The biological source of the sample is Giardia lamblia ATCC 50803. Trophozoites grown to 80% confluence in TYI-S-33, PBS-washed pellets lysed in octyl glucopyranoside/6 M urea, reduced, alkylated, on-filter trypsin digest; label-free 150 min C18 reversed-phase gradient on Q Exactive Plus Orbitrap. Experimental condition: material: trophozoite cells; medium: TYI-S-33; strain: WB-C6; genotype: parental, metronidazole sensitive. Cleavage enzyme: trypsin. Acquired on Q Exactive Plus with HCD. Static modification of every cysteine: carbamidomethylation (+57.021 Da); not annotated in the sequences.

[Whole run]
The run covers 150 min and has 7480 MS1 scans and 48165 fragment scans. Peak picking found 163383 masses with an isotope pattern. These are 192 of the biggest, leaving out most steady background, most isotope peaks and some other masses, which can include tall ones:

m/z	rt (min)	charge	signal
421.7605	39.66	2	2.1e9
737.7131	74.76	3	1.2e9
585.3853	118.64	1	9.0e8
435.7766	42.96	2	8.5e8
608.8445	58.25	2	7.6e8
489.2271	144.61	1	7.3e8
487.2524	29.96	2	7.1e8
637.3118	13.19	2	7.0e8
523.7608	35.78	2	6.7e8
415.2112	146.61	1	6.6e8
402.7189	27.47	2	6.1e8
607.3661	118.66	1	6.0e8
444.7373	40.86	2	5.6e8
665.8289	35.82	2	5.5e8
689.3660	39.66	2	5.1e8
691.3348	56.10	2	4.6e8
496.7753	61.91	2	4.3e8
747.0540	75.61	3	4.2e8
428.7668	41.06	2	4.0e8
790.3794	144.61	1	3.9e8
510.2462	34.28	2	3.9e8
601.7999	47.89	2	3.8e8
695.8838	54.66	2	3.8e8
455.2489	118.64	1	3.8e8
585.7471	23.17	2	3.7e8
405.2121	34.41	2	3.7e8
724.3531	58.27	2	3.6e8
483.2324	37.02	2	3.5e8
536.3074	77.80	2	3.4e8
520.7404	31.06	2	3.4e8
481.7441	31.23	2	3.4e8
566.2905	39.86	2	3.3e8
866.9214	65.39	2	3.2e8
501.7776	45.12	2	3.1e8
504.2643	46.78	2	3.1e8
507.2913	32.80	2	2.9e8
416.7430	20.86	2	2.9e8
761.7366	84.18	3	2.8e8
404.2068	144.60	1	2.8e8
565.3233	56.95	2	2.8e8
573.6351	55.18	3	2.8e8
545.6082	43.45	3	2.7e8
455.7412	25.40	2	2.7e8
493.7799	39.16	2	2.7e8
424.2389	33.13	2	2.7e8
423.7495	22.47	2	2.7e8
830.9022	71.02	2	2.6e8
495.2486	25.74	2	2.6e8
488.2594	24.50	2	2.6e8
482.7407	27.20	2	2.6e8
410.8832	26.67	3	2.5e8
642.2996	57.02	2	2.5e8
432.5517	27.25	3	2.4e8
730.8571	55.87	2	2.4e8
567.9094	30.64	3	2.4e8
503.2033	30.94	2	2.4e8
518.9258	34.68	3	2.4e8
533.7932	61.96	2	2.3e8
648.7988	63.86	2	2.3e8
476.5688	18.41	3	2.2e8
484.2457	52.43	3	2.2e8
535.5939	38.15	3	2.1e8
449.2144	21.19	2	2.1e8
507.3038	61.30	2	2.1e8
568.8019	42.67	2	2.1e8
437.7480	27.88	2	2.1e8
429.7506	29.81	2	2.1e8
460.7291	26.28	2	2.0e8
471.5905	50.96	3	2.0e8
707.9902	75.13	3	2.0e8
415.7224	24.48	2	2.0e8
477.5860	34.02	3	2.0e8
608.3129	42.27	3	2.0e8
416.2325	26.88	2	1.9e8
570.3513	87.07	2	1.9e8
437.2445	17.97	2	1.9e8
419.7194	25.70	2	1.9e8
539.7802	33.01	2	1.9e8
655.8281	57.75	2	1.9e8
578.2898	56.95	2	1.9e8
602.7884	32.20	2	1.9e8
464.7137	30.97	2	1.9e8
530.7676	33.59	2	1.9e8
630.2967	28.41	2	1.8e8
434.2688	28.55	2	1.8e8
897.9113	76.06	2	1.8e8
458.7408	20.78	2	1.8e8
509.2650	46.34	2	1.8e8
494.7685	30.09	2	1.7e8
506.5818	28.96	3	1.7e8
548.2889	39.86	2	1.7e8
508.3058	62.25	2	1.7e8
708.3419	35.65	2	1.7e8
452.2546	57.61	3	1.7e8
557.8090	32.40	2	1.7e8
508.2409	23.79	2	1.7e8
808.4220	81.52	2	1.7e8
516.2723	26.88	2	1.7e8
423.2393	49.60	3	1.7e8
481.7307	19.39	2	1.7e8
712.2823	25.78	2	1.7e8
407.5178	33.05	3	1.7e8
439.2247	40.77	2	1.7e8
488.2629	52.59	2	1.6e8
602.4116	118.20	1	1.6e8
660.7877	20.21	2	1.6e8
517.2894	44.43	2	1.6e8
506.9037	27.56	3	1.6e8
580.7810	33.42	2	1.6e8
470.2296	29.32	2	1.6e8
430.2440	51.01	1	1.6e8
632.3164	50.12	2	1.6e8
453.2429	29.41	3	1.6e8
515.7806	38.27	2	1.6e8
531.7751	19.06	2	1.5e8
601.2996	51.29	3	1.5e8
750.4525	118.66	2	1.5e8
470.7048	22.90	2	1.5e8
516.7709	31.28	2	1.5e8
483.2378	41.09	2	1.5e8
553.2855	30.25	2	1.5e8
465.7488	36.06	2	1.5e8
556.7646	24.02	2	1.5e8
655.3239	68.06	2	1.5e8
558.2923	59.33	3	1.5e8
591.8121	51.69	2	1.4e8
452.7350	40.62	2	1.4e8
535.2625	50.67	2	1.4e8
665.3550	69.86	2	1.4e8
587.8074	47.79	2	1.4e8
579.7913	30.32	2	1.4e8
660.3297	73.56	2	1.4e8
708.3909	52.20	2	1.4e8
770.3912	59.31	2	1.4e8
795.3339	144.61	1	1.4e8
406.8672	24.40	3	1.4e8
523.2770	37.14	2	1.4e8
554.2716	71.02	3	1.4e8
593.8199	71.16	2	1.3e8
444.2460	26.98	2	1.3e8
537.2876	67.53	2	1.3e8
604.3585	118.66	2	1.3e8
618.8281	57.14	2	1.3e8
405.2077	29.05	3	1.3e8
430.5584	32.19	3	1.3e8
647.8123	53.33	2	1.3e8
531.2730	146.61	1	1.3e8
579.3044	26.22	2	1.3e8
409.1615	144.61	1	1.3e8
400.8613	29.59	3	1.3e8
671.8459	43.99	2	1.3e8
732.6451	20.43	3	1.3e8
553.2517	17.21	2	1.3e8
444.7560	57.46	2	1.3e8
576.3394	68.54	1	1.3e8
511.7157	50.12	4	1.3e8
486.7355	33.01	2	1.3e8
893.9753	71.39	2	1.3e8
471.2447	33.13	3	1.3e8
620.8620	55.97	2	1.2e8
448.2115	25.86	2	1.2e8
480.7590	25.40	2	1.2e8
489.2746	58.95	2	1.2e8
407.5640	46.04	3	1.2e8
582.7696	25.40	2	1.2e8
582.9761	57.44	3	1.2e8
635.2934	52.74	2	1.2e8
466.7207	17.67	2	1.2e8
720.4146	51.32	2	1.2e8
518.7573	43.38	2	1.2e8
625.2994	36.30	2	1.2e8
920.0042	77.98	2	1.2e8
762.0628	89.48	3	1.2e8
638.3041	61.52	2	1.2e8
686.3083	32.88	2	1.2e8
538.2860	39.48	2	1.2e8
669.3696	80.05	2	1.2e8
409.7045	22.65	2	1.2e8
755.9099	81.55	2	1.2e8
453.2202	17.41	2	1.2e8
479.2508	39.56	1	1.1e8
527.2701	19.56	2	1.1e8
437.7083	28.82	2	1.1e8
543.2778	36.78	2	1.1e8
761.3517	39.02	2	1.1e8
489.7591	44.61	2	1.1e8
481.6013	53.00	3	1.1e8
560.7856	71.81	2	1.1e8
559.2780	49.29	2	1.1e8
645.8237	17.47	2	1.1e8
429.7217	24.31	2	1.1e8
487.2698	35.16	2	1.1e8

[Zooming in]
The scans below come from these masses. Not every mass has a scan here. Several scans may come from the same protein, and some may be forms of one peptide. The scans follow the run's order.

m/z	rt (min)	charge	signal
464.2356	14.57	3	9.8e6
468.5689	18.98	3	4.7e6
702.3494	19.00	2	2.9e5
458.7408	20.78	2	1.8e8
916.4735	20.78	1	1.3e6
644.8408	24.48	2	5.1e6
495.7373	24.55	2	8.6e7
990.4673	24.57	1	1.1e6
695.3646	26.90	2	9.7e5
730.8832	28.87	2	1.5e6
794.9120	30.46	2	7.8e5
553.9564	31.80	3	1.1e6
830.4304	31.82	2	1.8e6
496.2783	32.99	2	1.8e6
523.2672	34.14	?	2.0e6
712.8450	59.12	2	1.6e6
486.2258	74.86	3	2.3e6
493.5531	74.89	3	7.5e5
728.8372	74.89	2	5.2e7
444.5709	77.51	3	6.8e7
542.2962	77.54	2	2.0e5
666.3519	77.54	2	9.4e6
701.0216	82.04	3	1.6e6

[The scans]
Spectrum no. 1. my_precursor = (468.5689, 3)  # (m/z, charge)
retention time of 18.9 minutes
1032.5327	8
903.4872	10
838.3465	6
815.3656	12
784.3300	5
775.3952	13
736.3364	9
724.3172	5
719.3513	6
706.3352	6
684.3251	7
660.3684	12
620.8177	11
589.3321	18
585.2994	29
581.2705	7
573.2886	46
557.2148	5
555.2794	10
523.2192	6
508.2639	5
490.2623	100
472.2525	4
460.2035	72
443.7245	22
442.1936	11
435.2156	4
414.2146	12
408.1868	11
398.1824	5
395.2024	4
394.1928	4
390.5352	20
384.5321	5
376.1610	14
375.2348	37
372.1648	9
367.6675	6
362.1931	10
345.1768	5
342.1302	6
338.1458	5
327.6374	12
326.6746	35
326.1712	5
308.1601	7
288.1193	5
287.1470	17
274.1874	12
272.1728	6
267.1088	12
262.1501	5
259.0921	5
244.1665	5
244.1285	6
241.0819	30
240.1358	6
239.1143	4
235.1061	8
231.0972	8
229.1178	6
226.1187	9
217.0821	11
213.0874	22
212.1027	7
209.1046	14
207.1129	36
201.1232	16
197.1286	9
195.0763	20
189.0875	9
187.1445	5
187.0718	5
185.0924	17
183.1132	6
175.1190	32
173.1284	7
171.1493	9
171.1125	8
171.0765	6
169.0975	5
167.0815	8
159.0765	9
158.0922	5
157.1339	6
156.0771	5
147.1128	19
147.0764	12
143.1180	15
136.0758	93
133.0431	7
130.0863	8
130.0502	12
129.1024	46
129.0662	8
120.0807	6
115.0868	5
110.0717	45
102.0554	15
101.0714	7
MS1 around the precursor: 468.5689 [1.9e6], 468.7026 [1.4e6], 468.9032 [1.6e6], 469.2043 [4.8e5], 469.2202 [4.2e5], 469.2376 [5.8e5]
Plausible peptides:
1. YAHEKDAVDTVR (near certain, 99%)
From: Ankyrin repeat protein 1 (GL50803_0027925, A8B440)
Assigned peaks: {"175.12": "y1+", "274.19": "y2+", "375.23": "y3+", "490.26": "y4+", "589.33": "y5+", "660.37": "y6+", "775.40": "y7+", "903.49": "y8+", "1032.53": "y9+", "585.30": "y10++", "390.54": "y10+++", "620.82": "y11++", "414.21": "y11+++", "235.11": "b2+", "372.16": "b3+", "815.37": "b7+", "408.19": "b7++", "158.09": "y1-NH3+", "472.25": "y4-H2O+", "207.11": "a2+", "338.15": "internal AHE", "395.20": "internal HEK", "102.06": "imm E", "110.07": "imm H", "136.08": "imm Y"}

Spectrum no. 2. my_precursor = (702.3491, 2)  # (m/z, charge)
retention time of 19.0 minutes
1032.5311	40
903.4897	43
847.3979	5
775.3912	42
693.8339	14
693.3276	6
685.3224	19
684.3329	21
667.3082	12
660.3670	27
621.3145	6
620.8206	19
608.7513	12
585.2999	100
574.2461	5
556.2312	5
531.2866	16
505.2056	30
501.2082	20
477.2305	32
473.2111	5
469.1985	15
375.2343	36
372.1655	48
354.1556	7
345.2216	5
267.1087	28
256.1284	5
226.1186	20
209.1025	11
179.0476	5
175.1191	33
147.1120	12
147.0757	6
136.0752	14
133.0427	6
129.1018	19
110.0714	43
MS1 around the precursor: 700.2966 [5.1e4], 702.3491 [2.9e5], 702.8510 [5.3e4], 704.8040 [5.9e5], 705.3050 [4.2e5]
The same neutral mass as scan 1, at another charge and at about the same time. Shared peaks include scan 1's y1+, y3+, y6+, y7+, y8+, y9+, y10++ and y11++.
Plausible peptides:
1. YAHEKDAVDTVR (near certain, 99%)
From: Ankyrin repeat protein 1 (GL50803_0027925, A8B440)
Assigned peaks: {"175.12": "y1+", "375.23": "y3+", "660.37": "y6+", "775.39": "y7+", "903.49": "y8+", "1032.53": "y9+", "585.30": "y10++", "620.82": "y11++", "372.17": "b3+", "501.21": "b4+", "354.16": "b3-H2O+", "473.21": "a4+", "693.83": "parent-NH3++", "209.10": "internal AH", "267.11": "internal HE", "110.07": "imm H", "136.08": "imm Y"}

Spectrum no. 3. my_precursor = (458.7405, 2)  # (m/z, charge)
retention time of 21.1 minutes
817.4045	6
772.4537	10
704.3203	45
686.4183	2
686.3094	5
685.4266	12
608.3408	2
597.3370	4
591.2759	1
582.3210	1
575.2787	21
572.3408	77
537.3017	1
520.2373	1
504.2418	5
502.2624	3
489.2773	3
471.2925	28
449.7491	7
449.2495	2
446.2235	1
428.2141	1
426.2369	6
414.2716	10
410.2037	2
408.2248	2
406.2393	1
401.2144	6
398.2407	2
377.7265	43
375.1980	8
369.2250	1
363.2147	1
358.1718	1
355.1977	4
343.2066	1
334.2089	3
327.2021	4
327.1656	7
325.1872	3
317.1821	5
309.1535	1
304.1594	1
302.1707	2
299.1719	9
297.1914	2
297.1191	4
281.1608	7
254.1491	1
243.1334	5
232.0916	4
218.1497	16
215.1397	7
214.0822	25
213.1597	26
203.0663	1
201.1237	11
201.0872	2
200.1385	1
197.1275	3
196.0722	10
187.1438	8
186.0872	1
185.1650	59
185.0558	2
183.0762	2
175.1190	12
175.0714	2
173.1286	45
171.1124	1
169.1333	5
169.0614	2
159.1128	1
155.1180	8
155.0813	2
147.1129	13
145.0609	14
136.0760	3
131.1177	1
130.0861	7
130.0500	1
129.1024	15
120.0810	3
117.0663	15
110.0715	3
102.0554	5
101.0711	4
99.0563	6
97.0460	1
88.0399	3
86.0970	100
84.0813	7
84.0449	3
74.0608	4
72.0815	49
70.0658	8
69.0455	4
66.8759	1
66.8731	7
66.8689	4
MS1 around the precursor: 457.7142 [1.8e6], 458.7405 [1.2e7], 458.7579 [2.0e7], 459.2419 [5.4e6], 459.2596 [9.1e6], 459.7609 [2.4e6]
Plausible peptides:
1. VLEAEAER (near certain, 99%)
From: Ankyrin repeat protein 1 (GL50803_0027925, A8B440)
Assigned peaks: {"175.12": "y1+", "304.16": "y2+", "375.20": "y3+", "504.24": "y4+", "575.28": "y5+", "704.32": "y6+", "817.40": "y7+", "213.16": "b2+", "358.17": "y3-NH3+", "686.31": "y6-H2O+", "185.17": "a2+", "72.08": "imm V", "84.04": "imm E-H2O", "86.10": "imm L/I", "102.06": "imm E"}

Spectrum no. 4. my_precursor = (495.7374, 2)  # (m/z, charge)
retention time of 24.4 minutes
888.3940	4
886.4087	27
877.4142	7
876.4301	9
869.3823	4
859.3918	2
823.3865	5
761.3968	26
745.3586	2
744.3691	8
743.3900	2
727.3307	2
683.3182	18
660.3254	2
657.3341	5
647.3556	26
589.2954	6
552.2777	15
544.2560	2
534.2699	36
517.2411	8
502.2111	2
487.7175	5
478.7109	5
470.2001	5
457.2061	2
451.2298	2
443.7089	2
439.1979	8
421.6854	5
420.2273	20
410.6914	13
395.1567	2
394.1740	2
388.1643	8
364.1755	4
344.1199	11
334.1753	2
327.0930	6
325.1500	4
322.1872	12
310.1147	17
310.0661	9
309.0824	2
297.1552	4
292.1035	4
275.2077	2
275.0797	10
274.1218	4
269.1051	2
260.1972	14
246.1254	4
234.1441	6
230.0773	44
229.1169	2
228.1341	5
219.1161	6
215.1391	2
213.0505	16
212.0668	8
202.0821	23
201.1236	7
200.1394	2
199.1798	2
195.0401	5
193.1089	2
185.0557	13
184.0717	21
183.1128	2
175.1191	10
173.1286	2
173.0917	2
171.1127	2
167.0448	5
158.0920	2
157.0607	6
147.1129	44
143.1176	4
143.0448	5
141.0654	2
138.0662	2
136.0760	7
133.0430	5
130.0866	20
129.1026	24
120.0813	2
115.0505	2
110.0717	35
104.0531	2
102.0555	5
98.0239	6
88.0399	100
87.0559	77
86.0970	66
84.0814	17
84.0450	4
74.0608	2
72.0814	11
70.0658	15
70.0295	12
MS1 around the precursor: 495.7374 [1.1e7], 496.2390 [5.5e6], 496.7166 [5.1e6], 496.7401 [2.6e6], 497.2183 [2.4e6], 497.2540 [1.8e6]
Plausible peptides:
1. NDNLNCIK (near certain, 99%)
From: Ankyrin repeat protein 1 (GL50803_0027925, A8B440)
Assigned peaks: {"147.11": "y1+", "260.20": "y2+", "420.23": "y3+", "534.27": "y4+", "647.36": "y5+", "761.40": "y6+", "876.43": "y7+", "230.08": "b2+", "344.12": "b3+", "457.21": "b4+", "129.10": "y1-H2O+", "130.09": "y1-NH3+", "517.24": "y4-NH3+", "744.37": "y6-NH3+", "859.39": "y7-NH3+", "212.07": "b2-H2O+", "213.05": "b2-NH3+", "327.09": "b3-NH3+", "439.20": "b4-H2O+", "87.06": "a1+", "202.08": "a2+", "200.14": "internal NL-CO", "228.13": "internal NL", "246.13": "internal CI-CO", "274.12": "internal CI", "275.08": "internal NC", "388.16": "internal LNC", "502.21": "internal NLNC", "84.08": "imm K-NH3", "86.10": "imm L/I", "88.04": "imm D", "133.04": "imm C(cam)"}
Probably co-isolated: DGHMTEFR, 2+, precursor 496.72. Ions: y1+ 175.12, b3+ 310.11, y2+ 322.19, y3+ 451.23, y4+ 552.28, y5+ 683.32

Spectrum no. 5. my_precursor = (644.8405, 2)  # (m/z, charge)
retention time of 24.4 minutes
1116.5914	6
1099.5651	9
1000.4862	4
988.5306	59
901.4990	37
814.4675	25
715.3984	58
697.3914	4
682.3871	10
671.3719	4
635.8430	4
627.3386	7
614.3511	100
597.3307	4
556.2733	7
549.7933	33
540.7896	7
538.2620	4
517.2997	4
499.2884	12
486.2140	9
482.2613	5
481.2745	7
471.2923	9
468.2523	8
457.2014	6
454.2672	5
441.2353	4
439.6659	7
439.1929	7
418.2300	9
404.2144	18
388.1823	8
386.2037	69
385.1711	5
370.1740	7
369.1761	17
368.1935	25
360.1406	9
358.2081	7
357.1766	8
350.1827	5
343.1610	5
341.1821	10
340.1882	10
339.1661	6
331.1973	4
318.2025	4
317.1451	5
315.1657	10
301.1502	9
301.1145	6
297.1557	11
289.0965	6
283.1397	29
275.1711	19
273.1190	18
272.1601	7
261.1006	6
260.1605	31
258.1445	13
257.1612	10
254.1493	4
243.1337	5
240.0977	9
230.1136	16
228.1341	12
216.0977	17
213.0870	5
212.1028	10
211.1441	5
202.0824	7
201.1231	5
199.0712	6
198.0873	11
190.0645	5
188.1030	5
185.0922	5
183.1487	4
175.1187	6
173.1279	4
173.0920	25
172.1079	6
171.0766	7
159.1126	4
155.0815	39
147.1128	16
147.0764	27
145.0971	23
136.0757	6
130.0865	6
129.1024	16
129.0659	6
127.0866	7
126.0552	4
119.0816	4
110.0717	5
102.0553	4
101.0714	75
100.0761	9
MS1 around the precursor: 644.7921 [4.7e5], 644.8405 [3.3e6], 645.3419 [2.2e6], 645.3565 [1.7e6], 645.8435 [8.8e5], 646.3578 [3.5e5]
Plausible peptides:
1. ATQSSVTPIEQK (near certain, 99%)
From: Ankyrin repeat protein 1 (GL50803_0027925, A8B440)
Assigned peaks: {"147.11": "y1+", "275.17": "y2+", "404.21": "y3+", "517.30": "y4+", "614.35": "y5+", "715.40": "y6+", "814.47": "y7+", "901.50": "y8+", "988.53": "y9+", "1116.59": "y10+", "173.09": "b2+", "301.15": "b3+", "388.18": "b4+", "129.10": "y1-H2O+", "130.09": "y1-NH3+", "257.16": "y2-H2O+", "258.14": "y2-NH3+", "386.20": "y3-H2O+", "499.29": "y4-H2O+", "697.39": "y6-H2O+", "1099.57": "y10-NH3+", "549.79": "y10-H2O++", "155.08": "b2-H2O+", "283.14": "b3-H2O+", "370.17": "b4-H2O+", "457.20": "b5-H2O+", "556.27": "b6-H2O+", "145.10": "a2+", "173.13": "internal VT-CO", "183.15": "internal PI-CO", "188.10": "internal QS-CO", "198.09": "internal QS-H2O", "201.12": "internal VT", "211.14": "internal PI", "212.10": "internal TQ-H2O", "216.10": "internal QS", "230.11": "internal TQ", "243.13": "internal IE", "317.15": "internal TQS", "340.19": "internal PIE", "441.24": "internal TPIE", "101.07": "imm Q", "102.06": "imm E"}

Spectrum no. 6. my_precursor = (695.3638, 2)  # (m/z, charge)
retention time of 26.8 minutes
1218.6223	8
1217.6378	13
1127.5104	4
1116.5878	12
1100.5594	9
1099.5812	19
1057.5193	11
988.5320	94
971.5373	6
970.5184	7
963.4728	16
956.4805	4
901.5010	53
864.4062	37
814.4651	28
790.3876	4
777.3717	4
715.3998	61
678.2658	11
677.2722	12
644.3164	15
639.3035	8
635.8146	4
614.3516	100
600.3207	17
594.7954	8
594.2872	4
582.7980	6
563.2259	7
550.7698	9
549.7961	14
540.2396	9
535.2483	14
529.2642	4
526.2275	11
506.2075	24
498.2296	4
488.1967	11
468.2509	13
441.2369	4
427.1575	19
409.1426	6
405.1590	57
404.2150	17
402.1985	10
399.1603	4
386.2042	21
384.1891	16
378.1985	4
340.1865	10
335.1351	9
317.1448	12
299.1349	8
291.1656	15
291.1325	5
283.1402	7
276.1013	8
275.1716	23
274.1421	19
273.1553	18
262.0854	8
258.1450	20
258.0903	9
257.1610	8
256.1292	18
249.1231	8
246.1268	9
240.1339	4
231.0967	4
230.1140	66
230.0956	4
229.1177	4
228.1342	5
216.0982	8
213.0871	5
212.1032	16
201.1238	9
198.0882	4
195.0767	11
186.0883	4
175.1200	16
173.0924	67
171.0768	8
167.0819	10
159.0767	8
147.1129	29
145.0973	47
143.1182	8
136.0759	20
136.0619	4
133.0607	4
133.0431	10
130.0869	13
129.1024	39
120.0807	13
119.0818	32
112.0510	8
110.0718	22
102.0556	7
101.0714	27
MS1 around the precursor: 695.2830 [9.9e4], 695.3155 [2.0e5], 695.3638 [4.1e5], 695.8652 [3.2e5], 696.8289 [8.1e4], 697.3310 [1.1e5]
Compared with scan 5, the neutral mass is about 101.05 Da heavier. The peaks in common include scan 5's y2+, y3+, y5+, y6+, y7+, y8+, y9+ and y10+. Moved by the same mass: that scan's b2+ to 274.14 (b3+ here), b3+ to 402.20 (b4+ here).
Plausible peptides:
1. TATQSSVTPIEQK (near certain, 99%)
From: Ankyrin repeat protein 1 (GL50803_0027925, A8B440)
Assigned peaks: {"147.11": "y1+", "275.17": "y2+", "404.22": "y3+", "614.35": "y5+", "715.40": "y6+", "814.47": "y7+", "901.50": "y8+", "988.53": "y9+", "1116.59": "y10+", "1217.64": "y11+", "173.09": "b2+", "274.14": "b3+", "402.20": "b4+", "129.10": "y1-H2O+", "130.09": "y1-NH3+", "257.16": "y2-H2O+", "258.15": "y2-NH3+", "386.20": "y3-H2O+", "970.52": "y9-H2O+", "549.80": "y10-H2O++", "600.32": "y11-H2O++", "256.13": "b3-H2O+", "384.19": "b4-H2O+", "145.10": "a2+", "198.09": "internal QS-H2O", "201.12": "internal VT", "212.10": "internal TQ-H2O", "216.10": "internal QS", "230.11": "internal TQ", "299.13": "internal TQS-H2O", "317.14": "internal TQS", "340.19": "internal PIE", "441.24": "internal TPIE", "101.07": "imm Q", "102.06": "imm E"}

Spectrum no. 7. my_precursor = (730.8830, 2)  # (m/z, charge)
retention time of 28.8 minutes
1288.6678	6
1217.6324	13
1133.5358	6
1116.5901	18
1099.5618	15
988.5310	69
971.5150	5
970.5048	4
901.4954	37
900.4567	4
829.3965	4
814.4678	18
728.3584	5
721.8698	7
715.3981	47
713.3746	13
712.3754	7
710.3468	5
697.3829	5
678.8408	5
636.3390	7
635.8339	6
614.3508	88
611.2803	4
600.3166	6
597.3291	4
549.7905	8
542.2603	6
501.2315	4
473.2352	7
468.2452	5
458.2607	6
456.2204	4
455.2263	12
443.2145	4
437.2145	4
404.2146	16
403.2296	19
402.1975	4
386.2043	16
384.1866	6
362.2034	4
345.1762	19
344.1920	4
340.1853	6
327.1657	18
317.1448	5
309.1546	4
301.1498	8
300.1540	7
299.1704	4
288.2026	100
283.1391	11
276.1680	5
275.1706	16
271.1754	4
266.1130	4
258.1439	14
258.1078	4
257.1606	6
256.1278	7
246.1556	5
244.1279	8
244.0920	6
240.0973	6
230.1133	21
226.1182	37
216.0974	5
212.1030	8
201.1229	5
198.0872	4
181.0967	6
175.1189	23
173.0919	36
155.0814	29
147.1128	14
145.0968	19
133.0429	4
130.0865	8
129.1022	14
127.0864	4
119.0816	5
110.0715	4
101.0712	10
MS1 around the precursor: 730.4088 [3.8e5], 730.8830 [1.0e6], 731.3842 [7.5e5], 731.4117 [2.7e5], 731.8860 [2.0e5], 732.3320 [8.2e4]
Relative to scan 6, the neutral mass is about 71.04 Da heavier. Recurring here: scan 6's y3+, y5+, y6+, y7+, y8+, y9+, y10+ and y11+. Shifted by that mass: that scan's b2+ to 244.13 (b3+ here), b3+ to 345.18 (b4+ here), b4+ to 473.24 (b5+ here).
Plausible peptides:
1. ATATQSSVTPIEQK (near certain, 99%)
From: Ankyrin repeat protein 1 (GL50803_0027925, A8B440)
Assigned peaks: {"147.11": "y1+", "275.17": "y2+", "404.21": "y3+", "614.35": "y5+", "715.40": "y6+", "814.47": "y7+", "901.50": "y8+", "988.53": "y9+", "1116.59": "y10+", "1217.63": "y11+", "1288.67": "y12+", "173.09": "b2+", "244.13": "b3+", "345.18": "b4+", "473.24": "b5+", "129.10": "y1-H2O+", "130.09": "y1-NH3+", "257.16": "y2-H2O+", "258.14": "y2-NH3+", "386.20": "y3-H2O+", "597.33": "y5-NH3+", "697.38": "y6-H2O+", "1099.56": "y10-NH3+", "549.79": "y10-H2O++", "600.32": "y11-H2O++", "635.83": "y12-H2O++", "155.08": "b2-H2O+", "226.12": "b3-H2O+", "327.17": "b4-H2O+", "455.23": "b5-H2O+", "542.26": "b6-H2O+", "728.36": "b8-H2O+", "829.40": "b9-H2O+", "145.10": "a2+", "198.09": "internal QS-H2O", "201.12": "internal VT", "212.10": "internal TQ-H2O", "216.10": "internal QS", "230.11": "internal TQ", "240.10": "internal EQ-H2O", "258.11": "internal EQ", "283.14": "internal ATQ-H2O", "301.15": "internal ATQ", "317.14": "internal TQS", "340.19": "internal PIE", "402.20": "internal TATQ", "468.25": "internal PIEQ", "101.07": "imm Q", "636.34": "y12-H2O++ iso1"}

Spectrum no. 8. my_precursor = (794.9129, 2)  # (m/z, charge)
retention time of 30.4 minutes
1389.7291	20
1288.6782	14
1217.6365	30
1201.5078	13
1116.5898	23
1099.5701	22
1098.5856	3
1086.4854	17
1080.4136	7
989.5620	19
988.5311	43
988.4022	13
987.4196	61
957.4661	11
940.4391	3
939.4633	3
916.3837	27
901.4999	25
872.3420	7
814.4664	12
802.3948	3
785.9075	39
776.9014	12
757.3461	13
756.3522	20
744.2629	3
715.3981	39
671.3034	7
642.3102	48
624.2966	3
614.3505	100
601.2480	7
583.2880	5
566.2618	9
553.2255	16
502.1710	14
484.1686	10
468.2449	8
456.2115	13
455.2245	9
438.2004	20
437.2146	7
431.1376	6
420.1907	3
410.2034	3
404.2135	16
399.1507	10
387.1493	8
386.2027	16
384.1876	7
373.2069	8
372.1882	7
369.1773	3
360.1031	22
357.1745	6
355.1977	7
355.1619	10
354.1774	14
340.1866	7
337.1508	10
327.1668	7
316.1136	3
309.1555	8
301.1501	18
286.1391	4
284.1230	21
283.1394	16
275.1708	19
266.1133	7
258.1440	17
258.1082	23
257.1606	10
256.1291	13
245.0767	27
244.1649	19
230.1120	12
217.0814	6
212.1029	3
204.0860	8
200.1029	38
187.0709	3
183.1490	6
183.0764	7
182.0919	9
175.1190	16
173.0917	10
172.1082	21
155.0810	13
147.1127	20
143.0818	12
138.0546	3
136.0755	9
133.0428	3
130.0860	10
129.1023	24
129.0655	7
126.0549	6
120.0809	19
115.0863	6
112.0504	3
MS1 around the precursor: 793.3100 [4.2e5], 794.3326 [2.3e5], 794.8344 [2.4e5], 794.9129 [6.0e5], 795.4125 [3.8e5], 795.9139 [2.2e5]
Compared with scan 7, this peptide measures about 128.06 Da heavier. The peaks in common include that scan's y5+, y6+, y7+, y8+, y9+, y10+, y11+ and y12+. Moved by the same mass: that scan's b2+ to 301.15 (b3+ here), b3+ to 372.19 (b4+ here).
Plausible peptides:
1. QATATQSSVTPIEQK (near certain, 99%)
From: Ankyrin repeat protein 1 (GL50803_0027925, A8B440)
Assigned peaks: {"147.11": "y1+", "275.17": "y2+", "404.21": "y3+", "614.35": "y5+", "715.40": "y6+", "814.47": "y7+", "901.50": "y8+", "988.53": "y9+", "1116.59": "y10+", "1217.64": "y11+", "1288.68": "y12+", "1389.73": "y13+", "200.10": "b2+", "301.15": "b3+", "372.19": "b4+", "129.10": "y1-H2O+", "130.09": "y1-NH3+", "257.16": "y2-H2O+", "258.14": "y2-NH3+", "386.20": "y3-H2O+", "1098.59": "y10-H2O+", "1099.57": "y10-NH3+", "182.09": "b2-H2O+", "183.08": "b2-NH3+", "283.14": "b3-H2O+", "284.12": "b3-NH3+", "354.18": "b4-H2O+", "355.16": "b4-NH3+", "455.22": "b5-H2O+", "456.21": "b5-NH3+", "583.29": "b6-H2O+", "671.30": "b7-NH3+", "757.35": "b8-H2O+", "957.47": "b10-H2O+", "172.11": "a2+", "785.91": "parent-H2O++", "155.08": "internal AT-H2O", "173.09": "internal AT", "212.10": "internal TQ-H2O", "230.11": "internal TQ", "258.11": "internal EQ", "340.19": "internal PIE", "468.24": "internal PIEQ"}

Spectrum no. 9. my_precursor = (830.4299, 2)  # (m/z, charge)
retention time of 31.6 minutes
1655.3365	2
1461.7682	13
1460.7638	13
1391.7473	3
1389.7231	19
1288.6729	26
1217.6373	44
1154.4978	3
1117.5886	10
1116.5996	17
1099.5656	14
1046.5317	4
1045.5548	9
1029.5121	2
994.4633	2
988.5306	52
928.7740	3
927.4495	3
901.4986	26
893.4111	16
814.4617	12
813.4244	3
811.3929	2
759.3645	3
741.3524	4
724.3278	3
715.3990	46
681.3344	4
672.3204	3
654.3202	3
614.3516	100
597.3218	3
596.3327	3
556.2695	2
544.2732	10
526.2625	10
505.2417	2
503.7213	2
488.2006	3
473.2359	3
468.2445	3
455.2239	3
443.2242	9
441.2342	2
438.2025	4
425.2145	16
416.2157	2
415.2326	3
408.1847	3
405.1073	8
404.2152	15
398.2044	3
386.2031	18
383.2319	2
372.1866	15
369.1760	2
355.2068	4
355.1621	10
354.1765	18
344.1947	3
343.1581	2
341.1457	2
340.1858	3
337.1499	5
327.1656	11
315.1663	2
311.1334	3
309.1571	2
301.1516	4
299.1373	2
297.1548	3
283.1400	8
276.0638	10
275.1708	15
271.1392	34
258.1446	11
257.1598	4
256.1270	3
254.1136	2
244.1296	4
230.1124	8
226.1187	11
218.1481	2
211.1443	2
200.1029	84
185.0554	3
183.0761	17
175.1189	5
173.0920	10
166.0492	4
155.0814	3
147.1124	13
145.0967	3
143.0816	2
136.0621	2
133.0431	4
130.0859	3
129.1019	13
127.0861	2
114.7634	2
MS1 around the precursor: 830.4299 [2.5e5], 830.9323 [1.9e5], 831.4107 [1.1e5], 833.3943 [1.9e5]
Against scan 8, this peptide measures about 71.03 Da heavier. The peaks in common include that scan's y6+, y7+, y8+, y9+, y10+, y11+, y12+ and y13+. Moved by the same mass: that scan's b2+ to 271.14 (b3+ here), b3+ to 372.19 (b4+ here), b4+ to 443.22 (b5+ here).
Plausible peptides:
1. AQATATQSSVTPIEQK (near certain, 99%)
From: Ankyrin repeat protein 1 (GL50803_0027925, A8B440)
Assigned peaks: {"147.11": "y1+", "275.17": "y2+", "404.22": "y3+", "614.35": "y5+", "715.40": "y6+", "814.46": "y7+", "901.50": "y8+", "988.53": "y9+", "1116.60": "y10+", "1217.64": "y11+", "1288.67": "y12+", "1389.72": "y13+", "1460.76": "y14+", "200.10": "b2+", "271.14": "b3+", "372.19": "b4+", "443.22": "b5+", "544.27": "b6+", "759.36": "b8+", "129.10": "y1-H2O+", "130.09": "y1-NH3+", "257.16": "y2-H2O+", "258.14": "y2-NH3+", "386.20": "y3-H2O+", "596.33": "y5-H2O+", "597.32": "y5-NH3+", "1099.57": "y10-NH3+", "183.08": "b2-NH3+", "254.11": "b3-NH3+", "354.18": "b4-H2O+", "355.16": "b4-NH3+", "425.21": "b5-H2O+", "526.26": "b6-H2O+", "654.32": "b7-H2O+", "741.35": "b8-H2O+", "927.45": "b10-H2O+", "344.19": "a4+", "415.23": "a5+", "145.10": "internal AT-CO", "155.08": "internal AT-H2O", "173.09": "internal AT", "211.14": "internal PI", "226.12": "internal ATA-H2O", "230.11": "internal TQ", "244.13": "internal ATA", "283.14": "internal QAT-H2O", "301.15": "internal QAT", "340.19": "internal PIE", "441.23": "internal TPIE", "468.24": "internal PIEQ", "1461.77": "y14+ iso1"}

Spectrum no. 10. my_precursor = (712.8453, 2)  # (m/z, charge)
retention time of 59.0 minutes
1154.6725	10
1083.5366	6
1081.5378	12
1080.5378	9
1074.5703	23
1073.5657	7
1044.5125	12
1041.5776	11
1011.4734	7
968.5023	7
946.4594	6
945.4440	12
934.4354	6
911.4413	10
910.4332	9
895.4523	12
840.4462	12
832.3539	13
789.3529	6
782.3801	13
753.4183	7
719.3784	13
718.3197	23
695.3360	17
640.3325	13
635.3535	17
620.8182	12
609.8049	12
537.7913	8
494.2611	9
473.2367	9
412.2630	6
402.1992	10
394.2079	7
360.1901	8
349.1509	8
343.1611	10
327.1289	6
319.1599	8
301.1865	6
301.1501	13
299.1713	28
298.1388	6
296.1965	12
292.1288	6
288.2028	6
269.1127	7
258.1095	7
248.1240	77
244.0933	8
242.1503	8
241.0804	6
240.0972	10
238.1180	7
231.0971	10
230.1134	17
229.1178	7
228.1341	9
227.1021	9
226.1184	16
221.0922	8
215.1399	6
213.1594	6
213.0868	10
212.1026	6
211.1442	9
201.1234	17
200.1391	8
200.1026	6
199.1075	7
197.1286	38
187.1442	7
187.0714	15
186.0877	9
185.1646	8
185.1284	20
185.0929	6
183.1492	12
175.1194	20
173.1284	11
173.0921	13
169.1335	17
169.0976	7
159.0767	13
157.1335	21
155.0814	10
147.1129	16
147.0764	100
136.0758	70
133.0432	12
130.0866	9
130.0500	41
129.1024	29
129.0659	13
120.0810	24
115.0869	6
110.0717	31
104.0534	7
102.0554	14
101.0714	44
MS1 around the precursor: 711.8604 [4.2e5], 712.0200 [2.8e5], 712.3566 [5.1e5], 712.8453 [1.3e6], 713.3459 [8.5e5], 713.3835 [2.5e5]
Plausible peptides:
1. IANLCYAQATATQ (near certain, 99%)
From: Ankyrin repeat protein 1 (GL50803_0027925, A8B440)
Assigned peaks: {"147.08": "y1+", "248.12": "y2+", "319.16": "y3+", "185.13": "b2+", "299.17": "b3+", "129.07": "y1-H2O+", "130.05": "y1-NH3+", "230.11": "y2-H2O+", "231.10": "y2-NH3+", "301.15": "y3-H2O+", "402.20": "y4-H2O+", "473.24": "y5-H2O+", "718.32": "b6-NH3+", "789.35": "b7-NH3+", "157.13": "a2+", "101.07": "imm Q", "133.04": "imm C(cam)", "136.08": "imm Y"}

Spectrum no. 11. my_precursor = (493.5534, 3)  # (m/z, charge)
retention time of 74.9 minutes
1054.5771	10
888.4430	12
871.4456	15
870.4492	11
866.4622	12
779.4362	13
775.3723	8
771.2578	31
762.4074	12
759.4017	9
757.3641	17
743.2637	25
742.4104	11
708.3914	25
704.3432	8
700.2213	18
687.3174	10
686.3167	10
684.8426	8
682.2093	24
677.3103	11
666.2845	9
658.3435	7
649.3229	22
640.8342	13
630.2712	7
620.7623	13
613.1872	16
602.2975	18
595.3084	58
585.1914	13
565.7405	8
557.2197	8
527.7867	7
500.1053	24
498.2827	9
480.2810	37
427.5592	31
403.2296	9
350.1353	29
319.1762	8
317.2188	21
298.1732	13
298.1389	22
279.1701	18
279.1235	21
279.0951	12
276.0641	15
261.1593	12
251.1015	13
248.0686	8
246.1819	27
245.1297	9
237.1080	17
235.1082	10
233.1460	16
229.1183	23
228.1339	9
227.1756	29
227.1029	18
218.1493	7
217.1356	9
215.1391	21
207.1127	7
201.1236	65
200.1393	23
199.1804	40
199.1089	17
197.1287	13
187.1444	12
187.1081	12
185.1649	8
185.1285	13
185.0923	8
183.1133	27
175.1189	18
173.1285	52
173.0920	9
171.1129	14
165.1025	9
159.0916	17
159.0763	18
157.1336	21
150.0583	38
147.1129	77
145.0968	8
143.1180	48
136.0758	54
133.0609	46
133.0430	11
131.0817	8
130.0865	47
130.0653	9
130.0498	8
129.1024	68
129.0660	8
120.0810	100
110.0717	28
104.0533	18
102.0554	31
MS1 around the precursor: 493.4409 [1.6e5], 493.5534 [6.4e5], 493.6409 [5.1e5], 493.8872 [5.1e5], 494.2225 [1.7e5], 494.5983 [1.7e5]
Plausible peptides:
1. DCDSLSALDYAVK with a sodium ion in place of a proton (+21.982 Da) (unlocalised) (very likely, 90%)
From: Ankyrin repeat protein 1 (GL50803_0027925, A8B440)
Assigned peaks: {"147.11": "y1+", "246.18": "y2+", "317.22": "y3+", "480.28": "y4+", "595.31": "y5+", "708.39": "y6+", "779.44": "y7+", "866.46": "y8+", "602.30": "y11++", "276.06": "b2+", "500.11": "b4+", "613.19": "b5+", "700.22": "b6+", "771.26": "b7+", "129.10": "y1-H2O+", "130.09": "y1-NH3+", "762.41": "y7-NH3+", "682.21": "b6-H2O+", "248.07": "a2+", "585.19": "a5+", "743.26": "a7+", "350.14": "internal DYA", "133.04": "imm C(cam)", "136.08": "imm Y"}

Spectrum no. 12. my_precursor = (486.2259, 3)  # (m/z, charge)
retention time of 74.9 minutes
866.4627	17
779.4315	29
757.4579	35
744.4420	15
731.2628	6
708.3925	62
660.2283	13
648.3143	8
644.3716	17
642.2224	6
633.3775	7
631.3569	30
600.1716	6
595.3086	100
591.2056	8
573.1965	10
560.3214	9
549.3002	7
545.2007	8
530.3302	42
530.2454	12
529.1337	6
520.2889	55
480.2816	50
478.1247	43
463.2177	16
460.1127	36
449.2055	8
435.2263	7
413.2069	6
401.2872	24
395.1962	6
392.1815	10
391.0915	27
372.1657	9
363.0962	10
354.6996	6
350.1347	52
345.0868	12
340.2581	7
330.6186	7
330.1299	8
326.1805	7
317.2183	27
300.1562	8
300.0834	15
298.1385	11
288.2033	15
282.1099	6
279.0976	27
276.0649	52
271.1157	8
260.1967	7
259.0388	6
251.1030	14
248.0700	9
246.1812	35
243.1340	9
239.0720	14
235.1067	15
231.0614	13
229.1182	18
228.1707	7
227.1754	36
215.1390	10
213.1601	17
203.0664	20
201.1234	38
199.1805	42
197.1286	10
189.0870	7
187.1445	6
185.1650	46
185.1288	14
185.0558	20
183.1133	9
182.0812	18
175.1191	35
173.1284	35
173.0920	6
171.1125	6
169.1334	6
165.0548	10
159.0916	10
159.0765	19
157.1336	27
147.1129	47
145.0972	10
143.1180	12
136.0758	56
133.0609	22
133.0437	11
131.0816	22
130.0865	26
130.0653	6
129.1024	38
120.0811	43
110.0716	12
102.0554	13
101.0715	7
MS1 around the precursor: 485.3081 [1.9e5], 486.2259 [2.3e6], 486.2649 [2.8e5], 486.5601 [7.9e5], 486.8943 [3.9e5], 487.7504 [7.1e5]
Compared with scan 11, the neutral mass is about 21.98 Da lighter. Shared peaks include scan 11's y1+, y2+, y3+, y4+, y5+, y6+, y7+ and y8+. Shifted by that mass: scan 11's b4+ to 478.12, b5+ to 591.21.
Plausible peptides:
1. DCDSLSALDYAVK (near certain, 99%)
From: Ankyrin repeat protein 1 (GL50803_0027925, A8B440)
Assigned peaks: {"147.11": "y1+", "246.18": "y2+", "317.22": "y3+", "480.28": "y4+", "595.31": "y5+", "708.39": "y6+", "354.70": "y6++", "779.43": "y7+", "866.46": "y8+", "276.06": "b2+", "391.09": "b3+", "478.12": "b4+", "591.21": "b5+", "129.10": "y1-H2O+", "130.09": "y1-NH3+", "228.17": "y2-H2O+", "460.11": "b4-H2O+", "573.20": "b5-H2O+", "660.23": "b6-H2O+", "731.26": "b7-H2O+", "248.07": "a2+", "363.10": "a3+", "300.16": "internal ALD", "350.13": "internal DYA", "392.18": "internal LDY", "449.21": "internal DYAV", "463.22": "internal ALDY", "133.04": "imm C(cam)", "136.08": "imm Y"}

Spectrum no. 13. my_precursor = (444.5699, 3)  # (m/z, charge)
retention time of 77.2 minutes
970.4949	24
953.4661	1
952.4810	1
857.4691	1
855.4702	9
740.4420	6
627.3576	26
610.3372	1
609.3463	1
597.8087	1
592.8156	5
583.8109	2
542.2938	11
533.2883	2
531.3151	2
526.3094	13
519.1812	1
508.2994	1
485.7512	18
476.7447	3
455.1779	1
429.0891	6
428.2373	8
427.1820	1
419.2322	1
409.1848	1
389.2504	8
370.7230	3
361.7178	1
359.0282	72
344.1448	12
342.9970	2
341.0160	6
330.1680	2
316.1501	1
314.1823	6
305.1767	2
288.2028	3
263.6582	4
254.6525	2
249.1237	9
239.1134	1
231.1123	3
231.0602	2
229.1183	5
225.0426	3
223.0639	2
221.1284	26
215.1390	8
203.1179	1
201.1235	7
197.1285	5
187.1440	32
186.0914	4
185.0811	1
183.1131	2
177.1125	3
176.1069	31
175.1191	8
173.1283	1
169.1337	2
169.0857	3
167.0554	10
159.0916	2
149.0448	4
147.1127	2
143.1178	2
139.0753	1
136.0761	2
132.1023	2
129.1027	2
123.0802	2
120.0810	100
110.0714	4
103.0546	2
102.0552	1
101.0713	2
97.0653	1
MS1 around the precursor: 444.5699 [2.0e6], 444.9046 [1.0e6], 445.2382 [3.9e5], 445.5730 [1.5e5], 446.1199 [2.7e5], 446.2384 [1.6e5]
Plausible peptides:
1. FTIDDITHTLR (near certain, 99%)
From: Ankyrin repeat protein 1 (GL50803_0027925, A8B440)
Assigned peaks: {"175.12": "y1+", "288.20": "y2+", "389.25": "y3+", "526.31": "y4+", "263.66": "y4++", "627.36": "y5+", "314.18": "y5++", "740.44": "y6+", "370.72": "y6++", "855.47": "y7+", "428.24": "y7++", "970.49": "y8+", "485.75": "y8++", "542.29": "y9++", "592.82": "y10++", "249.12": "b2+", "508.30": "y4-H2O+", "254.65": "y4-H2O++", "609.35": "y5-H2O+", "305.18": "y5-H2O++", "361.72": "y6-H2O++", "419.23": "y7-H2O++", "952.48": "y8-H2O+", "953.47": "y8-NH3+", "476.74": "y8-H2O++", "533.29": "y9-H2O++", "583.81": "y10-H2O++", "231.11": "b2-H2O+", "221.13": "a2+", "187.14": "internal TI-CO", "197.13": "internal TI-H2O", "201.12": "internal ID-CO", "215.14": "internal TI", "229.12": "internal ID", "231.06": "internal DD", "239.11": "internal TH", "330.17": "internal TID", "344.14": "internal IDD", "110.07": "imm H", "120.08": "imm F"}

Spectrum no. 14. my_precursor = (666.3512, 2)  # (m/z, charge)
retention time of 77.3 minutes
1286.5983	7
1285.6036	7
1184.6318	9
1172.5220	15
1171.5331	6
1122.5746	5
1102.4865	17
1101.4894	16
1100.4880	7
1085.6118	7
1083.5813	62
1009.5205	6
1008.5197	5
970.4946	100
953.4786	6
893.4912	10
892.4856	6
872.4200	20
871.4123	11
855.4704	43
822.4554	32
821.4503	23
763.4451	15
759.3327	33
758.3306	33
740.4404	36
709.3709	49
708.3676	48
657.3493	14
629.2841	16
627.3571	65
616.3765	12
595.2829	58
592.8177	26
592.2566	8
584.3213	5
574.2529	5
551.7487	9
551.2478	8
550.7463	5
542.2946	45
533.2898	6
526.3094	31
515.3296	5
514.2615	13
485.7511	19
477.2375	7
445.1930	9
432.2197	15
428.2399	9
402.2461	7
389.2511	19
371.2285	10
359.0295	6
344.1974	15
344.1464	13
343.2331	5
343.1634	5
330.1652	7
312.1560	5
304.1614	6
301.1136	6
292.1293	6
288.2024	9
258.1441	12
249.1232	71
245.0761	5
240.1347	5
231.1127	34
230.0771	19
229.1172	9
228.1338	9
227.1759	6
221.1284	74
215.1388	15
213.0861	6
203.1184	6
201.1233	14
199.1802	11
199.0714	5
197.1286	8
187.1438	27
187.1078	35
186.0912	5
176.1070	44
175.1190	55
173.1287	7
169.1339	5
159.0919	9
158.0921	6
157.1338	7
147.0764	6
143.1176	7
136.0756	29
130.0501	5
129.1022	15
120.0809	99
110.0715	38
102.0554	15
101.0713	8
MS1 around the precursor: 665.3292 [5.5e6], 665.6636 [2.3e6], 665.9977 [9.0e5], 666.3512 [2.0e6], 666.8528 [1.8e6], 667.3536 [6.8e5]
The same neutral mass as scan 13, in a different charge state and at about the same time. The peaks in common include that scan's y5+, y6+, y7+, y7++, y8+, y8++, y9++ and y10++.
Plausible peptides:
1. FTIDDITHTLR (near certain, 99%)
From: Ankyrin repeat protein 1 (GL50803_0027925, A8B440)
Assigned peaks: {"175.12": "y1+", "288.20": "y2+", "389.25": "y3+", "526.31": "y4+", "627.36": "y5+", "740.44": "y6+", "855.47": "y7+", "428.24": "y7++", "970.49": "y8+", "485.75": "y8++", "1083.58": "y9+", "542.29": "y9++", "1184.63": "y10+", "592.82": "y10++", "249.12": "b2+", "477.24": "b4+", "592.26": "b5+", "158.09": "y1-NH3+", "533.29": "y9-H2O++", "231.11": "b2-H2O+", "344.20": "b3-H2O+", "574.25": "b5-H2O+", "221.13": "a2+", "657.35": "parent-H2O++", "187.14": "internal TI-CO", "197.13": "internal TI-H2O", "201.12": "internal ID-CO", "215.14": "internal TI", "229.12": "internal ID", "312.16": "internal TID-H2O", "330.17": "internal TID", "344.15": "internal IDD", "445.19": "internal TIDD", "110.07": "imm H", "120.08": "imm F"}

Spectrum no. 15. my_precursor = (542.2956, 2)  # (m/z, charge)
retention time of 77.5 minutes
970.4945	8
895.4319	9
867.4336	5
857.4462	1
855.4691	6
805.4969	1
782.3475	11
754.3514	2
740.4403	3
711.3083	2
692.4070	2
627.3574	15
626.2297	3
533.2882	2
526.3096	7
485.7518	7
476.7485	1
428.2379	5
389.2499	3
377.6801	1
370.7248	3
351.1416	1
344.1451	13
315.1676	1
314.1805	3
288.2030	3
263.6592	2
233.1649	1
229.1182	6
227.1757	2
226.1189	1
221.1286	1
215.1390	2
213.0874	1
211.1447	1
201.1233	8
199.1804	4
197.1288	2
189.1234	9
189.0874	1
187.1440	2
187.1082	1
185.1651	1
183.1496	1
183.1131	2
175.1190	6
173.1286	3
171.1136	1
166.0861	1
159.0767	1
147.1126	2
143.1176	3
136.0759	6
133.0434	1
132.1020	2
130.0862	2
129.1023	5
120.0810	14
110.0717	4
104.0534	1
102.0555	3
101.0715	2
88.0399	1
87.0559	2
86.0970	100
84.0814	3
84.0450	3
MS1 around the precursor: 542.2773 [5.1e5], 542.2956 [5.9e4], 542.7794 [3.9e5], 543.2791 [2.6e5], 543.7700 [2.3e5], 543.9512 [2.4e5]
Compared with scan 14, this peptide measures about 248.11 Da lighter. The two peak together, so the shorter may have broken off the longer in the ion source. Recurring here: that scan's y3+, y4+, y5+, y6+, y7+, y7++, y8+ and y8++. Moved by the same mass: scan 14's b5+ to 344.15 (b3+ here).
Plausible peptides:
1. IDDITHTLR (near certain, 99%)
From: Ankyrin repeat protein 1 (GL50803_0027925, A8B440)
Assigned peaks: {"175.12": "y1+", "288.20": "y2+", "389.25": "y3+", "526.31": "y4+", "263.66": "y4++", "627.36": "y5+", "314.18": "y5++", "740.44": "y6+", "370.72": "y6++", "855.47": "y7+", "428.24": "y7++", "970.49": "y8+", "485.75": "y8++", "229.12": "b2+", "344.15": "b3+", "476.75": "y8-H2O++", "201.12": "a2+", "533.29": "parent-H2O++", "187.14": "internal IT-CO", "197.13": "internal IT-H2O", "215.14": "internal IT", "86.10": "imm L/I", "88.04": "imm D", "110.07": "imm H"}

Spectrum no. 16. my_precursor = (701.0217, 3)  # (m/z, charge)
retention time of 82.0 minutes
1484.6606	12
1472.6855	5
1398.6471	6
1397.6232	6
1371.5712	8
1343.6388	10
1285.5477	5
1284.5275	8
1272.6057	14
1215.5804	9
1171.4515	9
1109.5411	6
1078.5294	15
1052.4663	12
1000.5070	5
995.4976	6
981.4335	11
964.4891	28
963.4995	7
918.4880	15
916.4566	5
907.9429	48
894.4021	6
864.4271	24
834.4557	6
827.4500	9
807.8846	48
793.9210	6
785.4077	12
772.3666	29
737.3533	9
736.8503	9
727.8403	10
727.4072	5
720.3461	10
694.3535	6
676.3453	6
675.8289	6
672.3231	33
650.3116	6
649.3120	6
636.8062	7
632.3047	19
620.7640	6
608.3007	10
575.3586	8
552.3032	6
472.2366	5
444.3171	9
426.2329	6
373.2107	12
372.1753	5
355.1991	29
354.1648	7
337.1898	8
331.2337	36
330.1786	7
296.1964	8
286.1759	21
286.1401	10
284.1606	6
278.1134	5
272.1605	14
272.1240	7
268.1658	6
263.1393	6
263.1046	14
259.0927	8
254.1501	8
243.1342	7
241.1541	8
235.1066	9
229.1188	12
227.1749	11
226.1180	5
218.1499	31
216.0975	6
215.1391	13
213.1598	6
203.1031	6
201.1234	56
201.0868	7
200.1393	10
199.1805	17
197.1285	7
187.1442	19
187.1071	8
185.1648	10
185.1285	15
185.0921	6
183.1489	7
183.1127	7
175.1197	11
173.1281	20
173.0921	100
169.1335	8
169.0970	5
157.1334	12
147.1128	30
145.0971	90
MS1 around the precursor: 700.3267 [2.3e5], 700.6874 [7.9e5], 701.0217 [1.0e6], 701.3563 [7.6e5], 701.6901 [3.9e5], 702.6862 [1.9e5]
Plausible peptides:
1. TALSLAAEAGHDECVMILAK as its M+1 isotope (near certain, 99%)
From: Ankyrin repeat protein 1 (GL50803_0027925, A8B440)
Assigned peaks: {"147.11": "y1+", "218.15": "y2+", "331.23": "y3+", "444.32": "y4+", "575.36": "y5+", "834.46": "y7+", "963.50": "y8+", "1078.53": "y9+", "1215.58": "y10+", "608.30": "y10++", "1272.61": "y11+", "636.81": "y11++", "1343.64": "y12+", "672.32": "y12++", "1472.69": "y13+", "736.85": "y13++", "772.37": "y14++", "807.88": "y15++", "864.43": "y16++", "907.94": "y17++", "964.49": "y18++", "173.09": "b2+", "286.18": "b3+", "373.21": "b4+", "200.14": "y2-H2O+", "201.12": "y2-NH3+", "727.84": "y13-H2O++", "268.17": "b3-H2O+", "355.20": "b4-H2O+", "145.10": "a2+", "157.13": "internal AL-CO", "185.13": "internal AL", "199.18": "internal IL-CO", "201.09": "internal AE", "227.17": "internal IL", "254.15": "internal ALS-H2O", "272.12": "internal AAE", "272.16": "internal ALS", "737.35": "y13++ iso1"}

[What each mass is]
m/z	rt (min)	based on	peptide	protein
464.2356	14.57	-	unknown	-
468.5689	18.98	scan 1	YAHEKDAVDTVR	Ankyrin repeat protein 1 (A8B440)
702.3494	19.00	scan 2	YAHEKDAVDTVR	Ankyrin repeat protein 1 (A8B440)
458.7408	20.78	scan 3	VLEAEAER	Ankyrin repeat protein 1 (A8B440)
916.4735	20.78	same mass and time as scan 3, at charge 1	VLEAEAER	Ankyrin repeat protein 1 (A8B440)
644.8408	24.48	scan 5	ATQSSVTPIEQK	Ankyrin repeat protein 1 (A8B440)
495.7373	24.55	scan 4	NDNLNCIK	Ankyrin repeat protein 1 (A8B440)
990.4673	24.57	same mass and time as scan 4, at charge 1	NDNLNCIK	Ankyrin repeat protein 1 (A8B440)
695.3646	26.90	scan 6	TATQSSVTPIEQK	Ankyrin repeat protein 1 (A8B440)
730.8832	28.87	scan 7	ATATQSSVTPIEQK	Ankyrin repeat protein 1 (A8B440)
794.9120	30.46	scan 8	QATATQSSVTPIEQK	Ankyrin repeat protein 1 (A8B440)
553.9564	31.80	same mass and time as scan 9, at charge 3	AQATATQSSVTPIEQK	Ankyrin repeat protein 1 (A8B440)
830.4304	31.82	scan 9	AQATATQSSVTPIEQK	Ankyrin repeat protein 1 (A8B440)
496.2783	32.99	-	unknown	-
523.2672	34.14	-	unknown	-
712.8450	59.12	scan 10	IANLCYAQATATQ	Ankyrin repeat protein 1 (A8B440)
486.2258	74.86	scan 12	DCDSLSALDYAVK	Ankyrin repeat protein 1 (A8B440)
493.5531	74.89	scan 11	DCDSLSALDYAVK plus a sodium ion in place of a proton (+21.982 Da), site not determined	Ankyrin repeat protein 1 (A8B440)
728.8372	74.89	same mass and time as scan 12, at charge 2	DCDSLSALDYAVK	Ankyrin repeat protein 1 (A8B440)
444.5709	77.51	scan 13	FTIDDITHTLR	Ankyrin repeat protein 1 (A8B440)
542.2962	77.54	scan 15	IDDITHTLR	Ankyrin repeat protein 1 (A8B440)
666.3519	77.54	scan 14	FTIDDITHTLR	Ankyrin repeat protein 1 (A8B440)
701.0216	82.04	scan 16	TALSLAAEAGHDECVMILAK as its M+1 isotope	Ankyrin repeat protein 1 (A8B440)

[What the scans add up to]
- Scans 1, 2, 3, 4, 5, 6, 7, 8, 9, 10, 11, 12, 13, 14, 15 and 16: 13 peptides of Ankyrin repeat protein 1 (GL50803_0027925, A8B440). These scans cover residues 100-119, 126-146 and 154-206 of its 786 residues.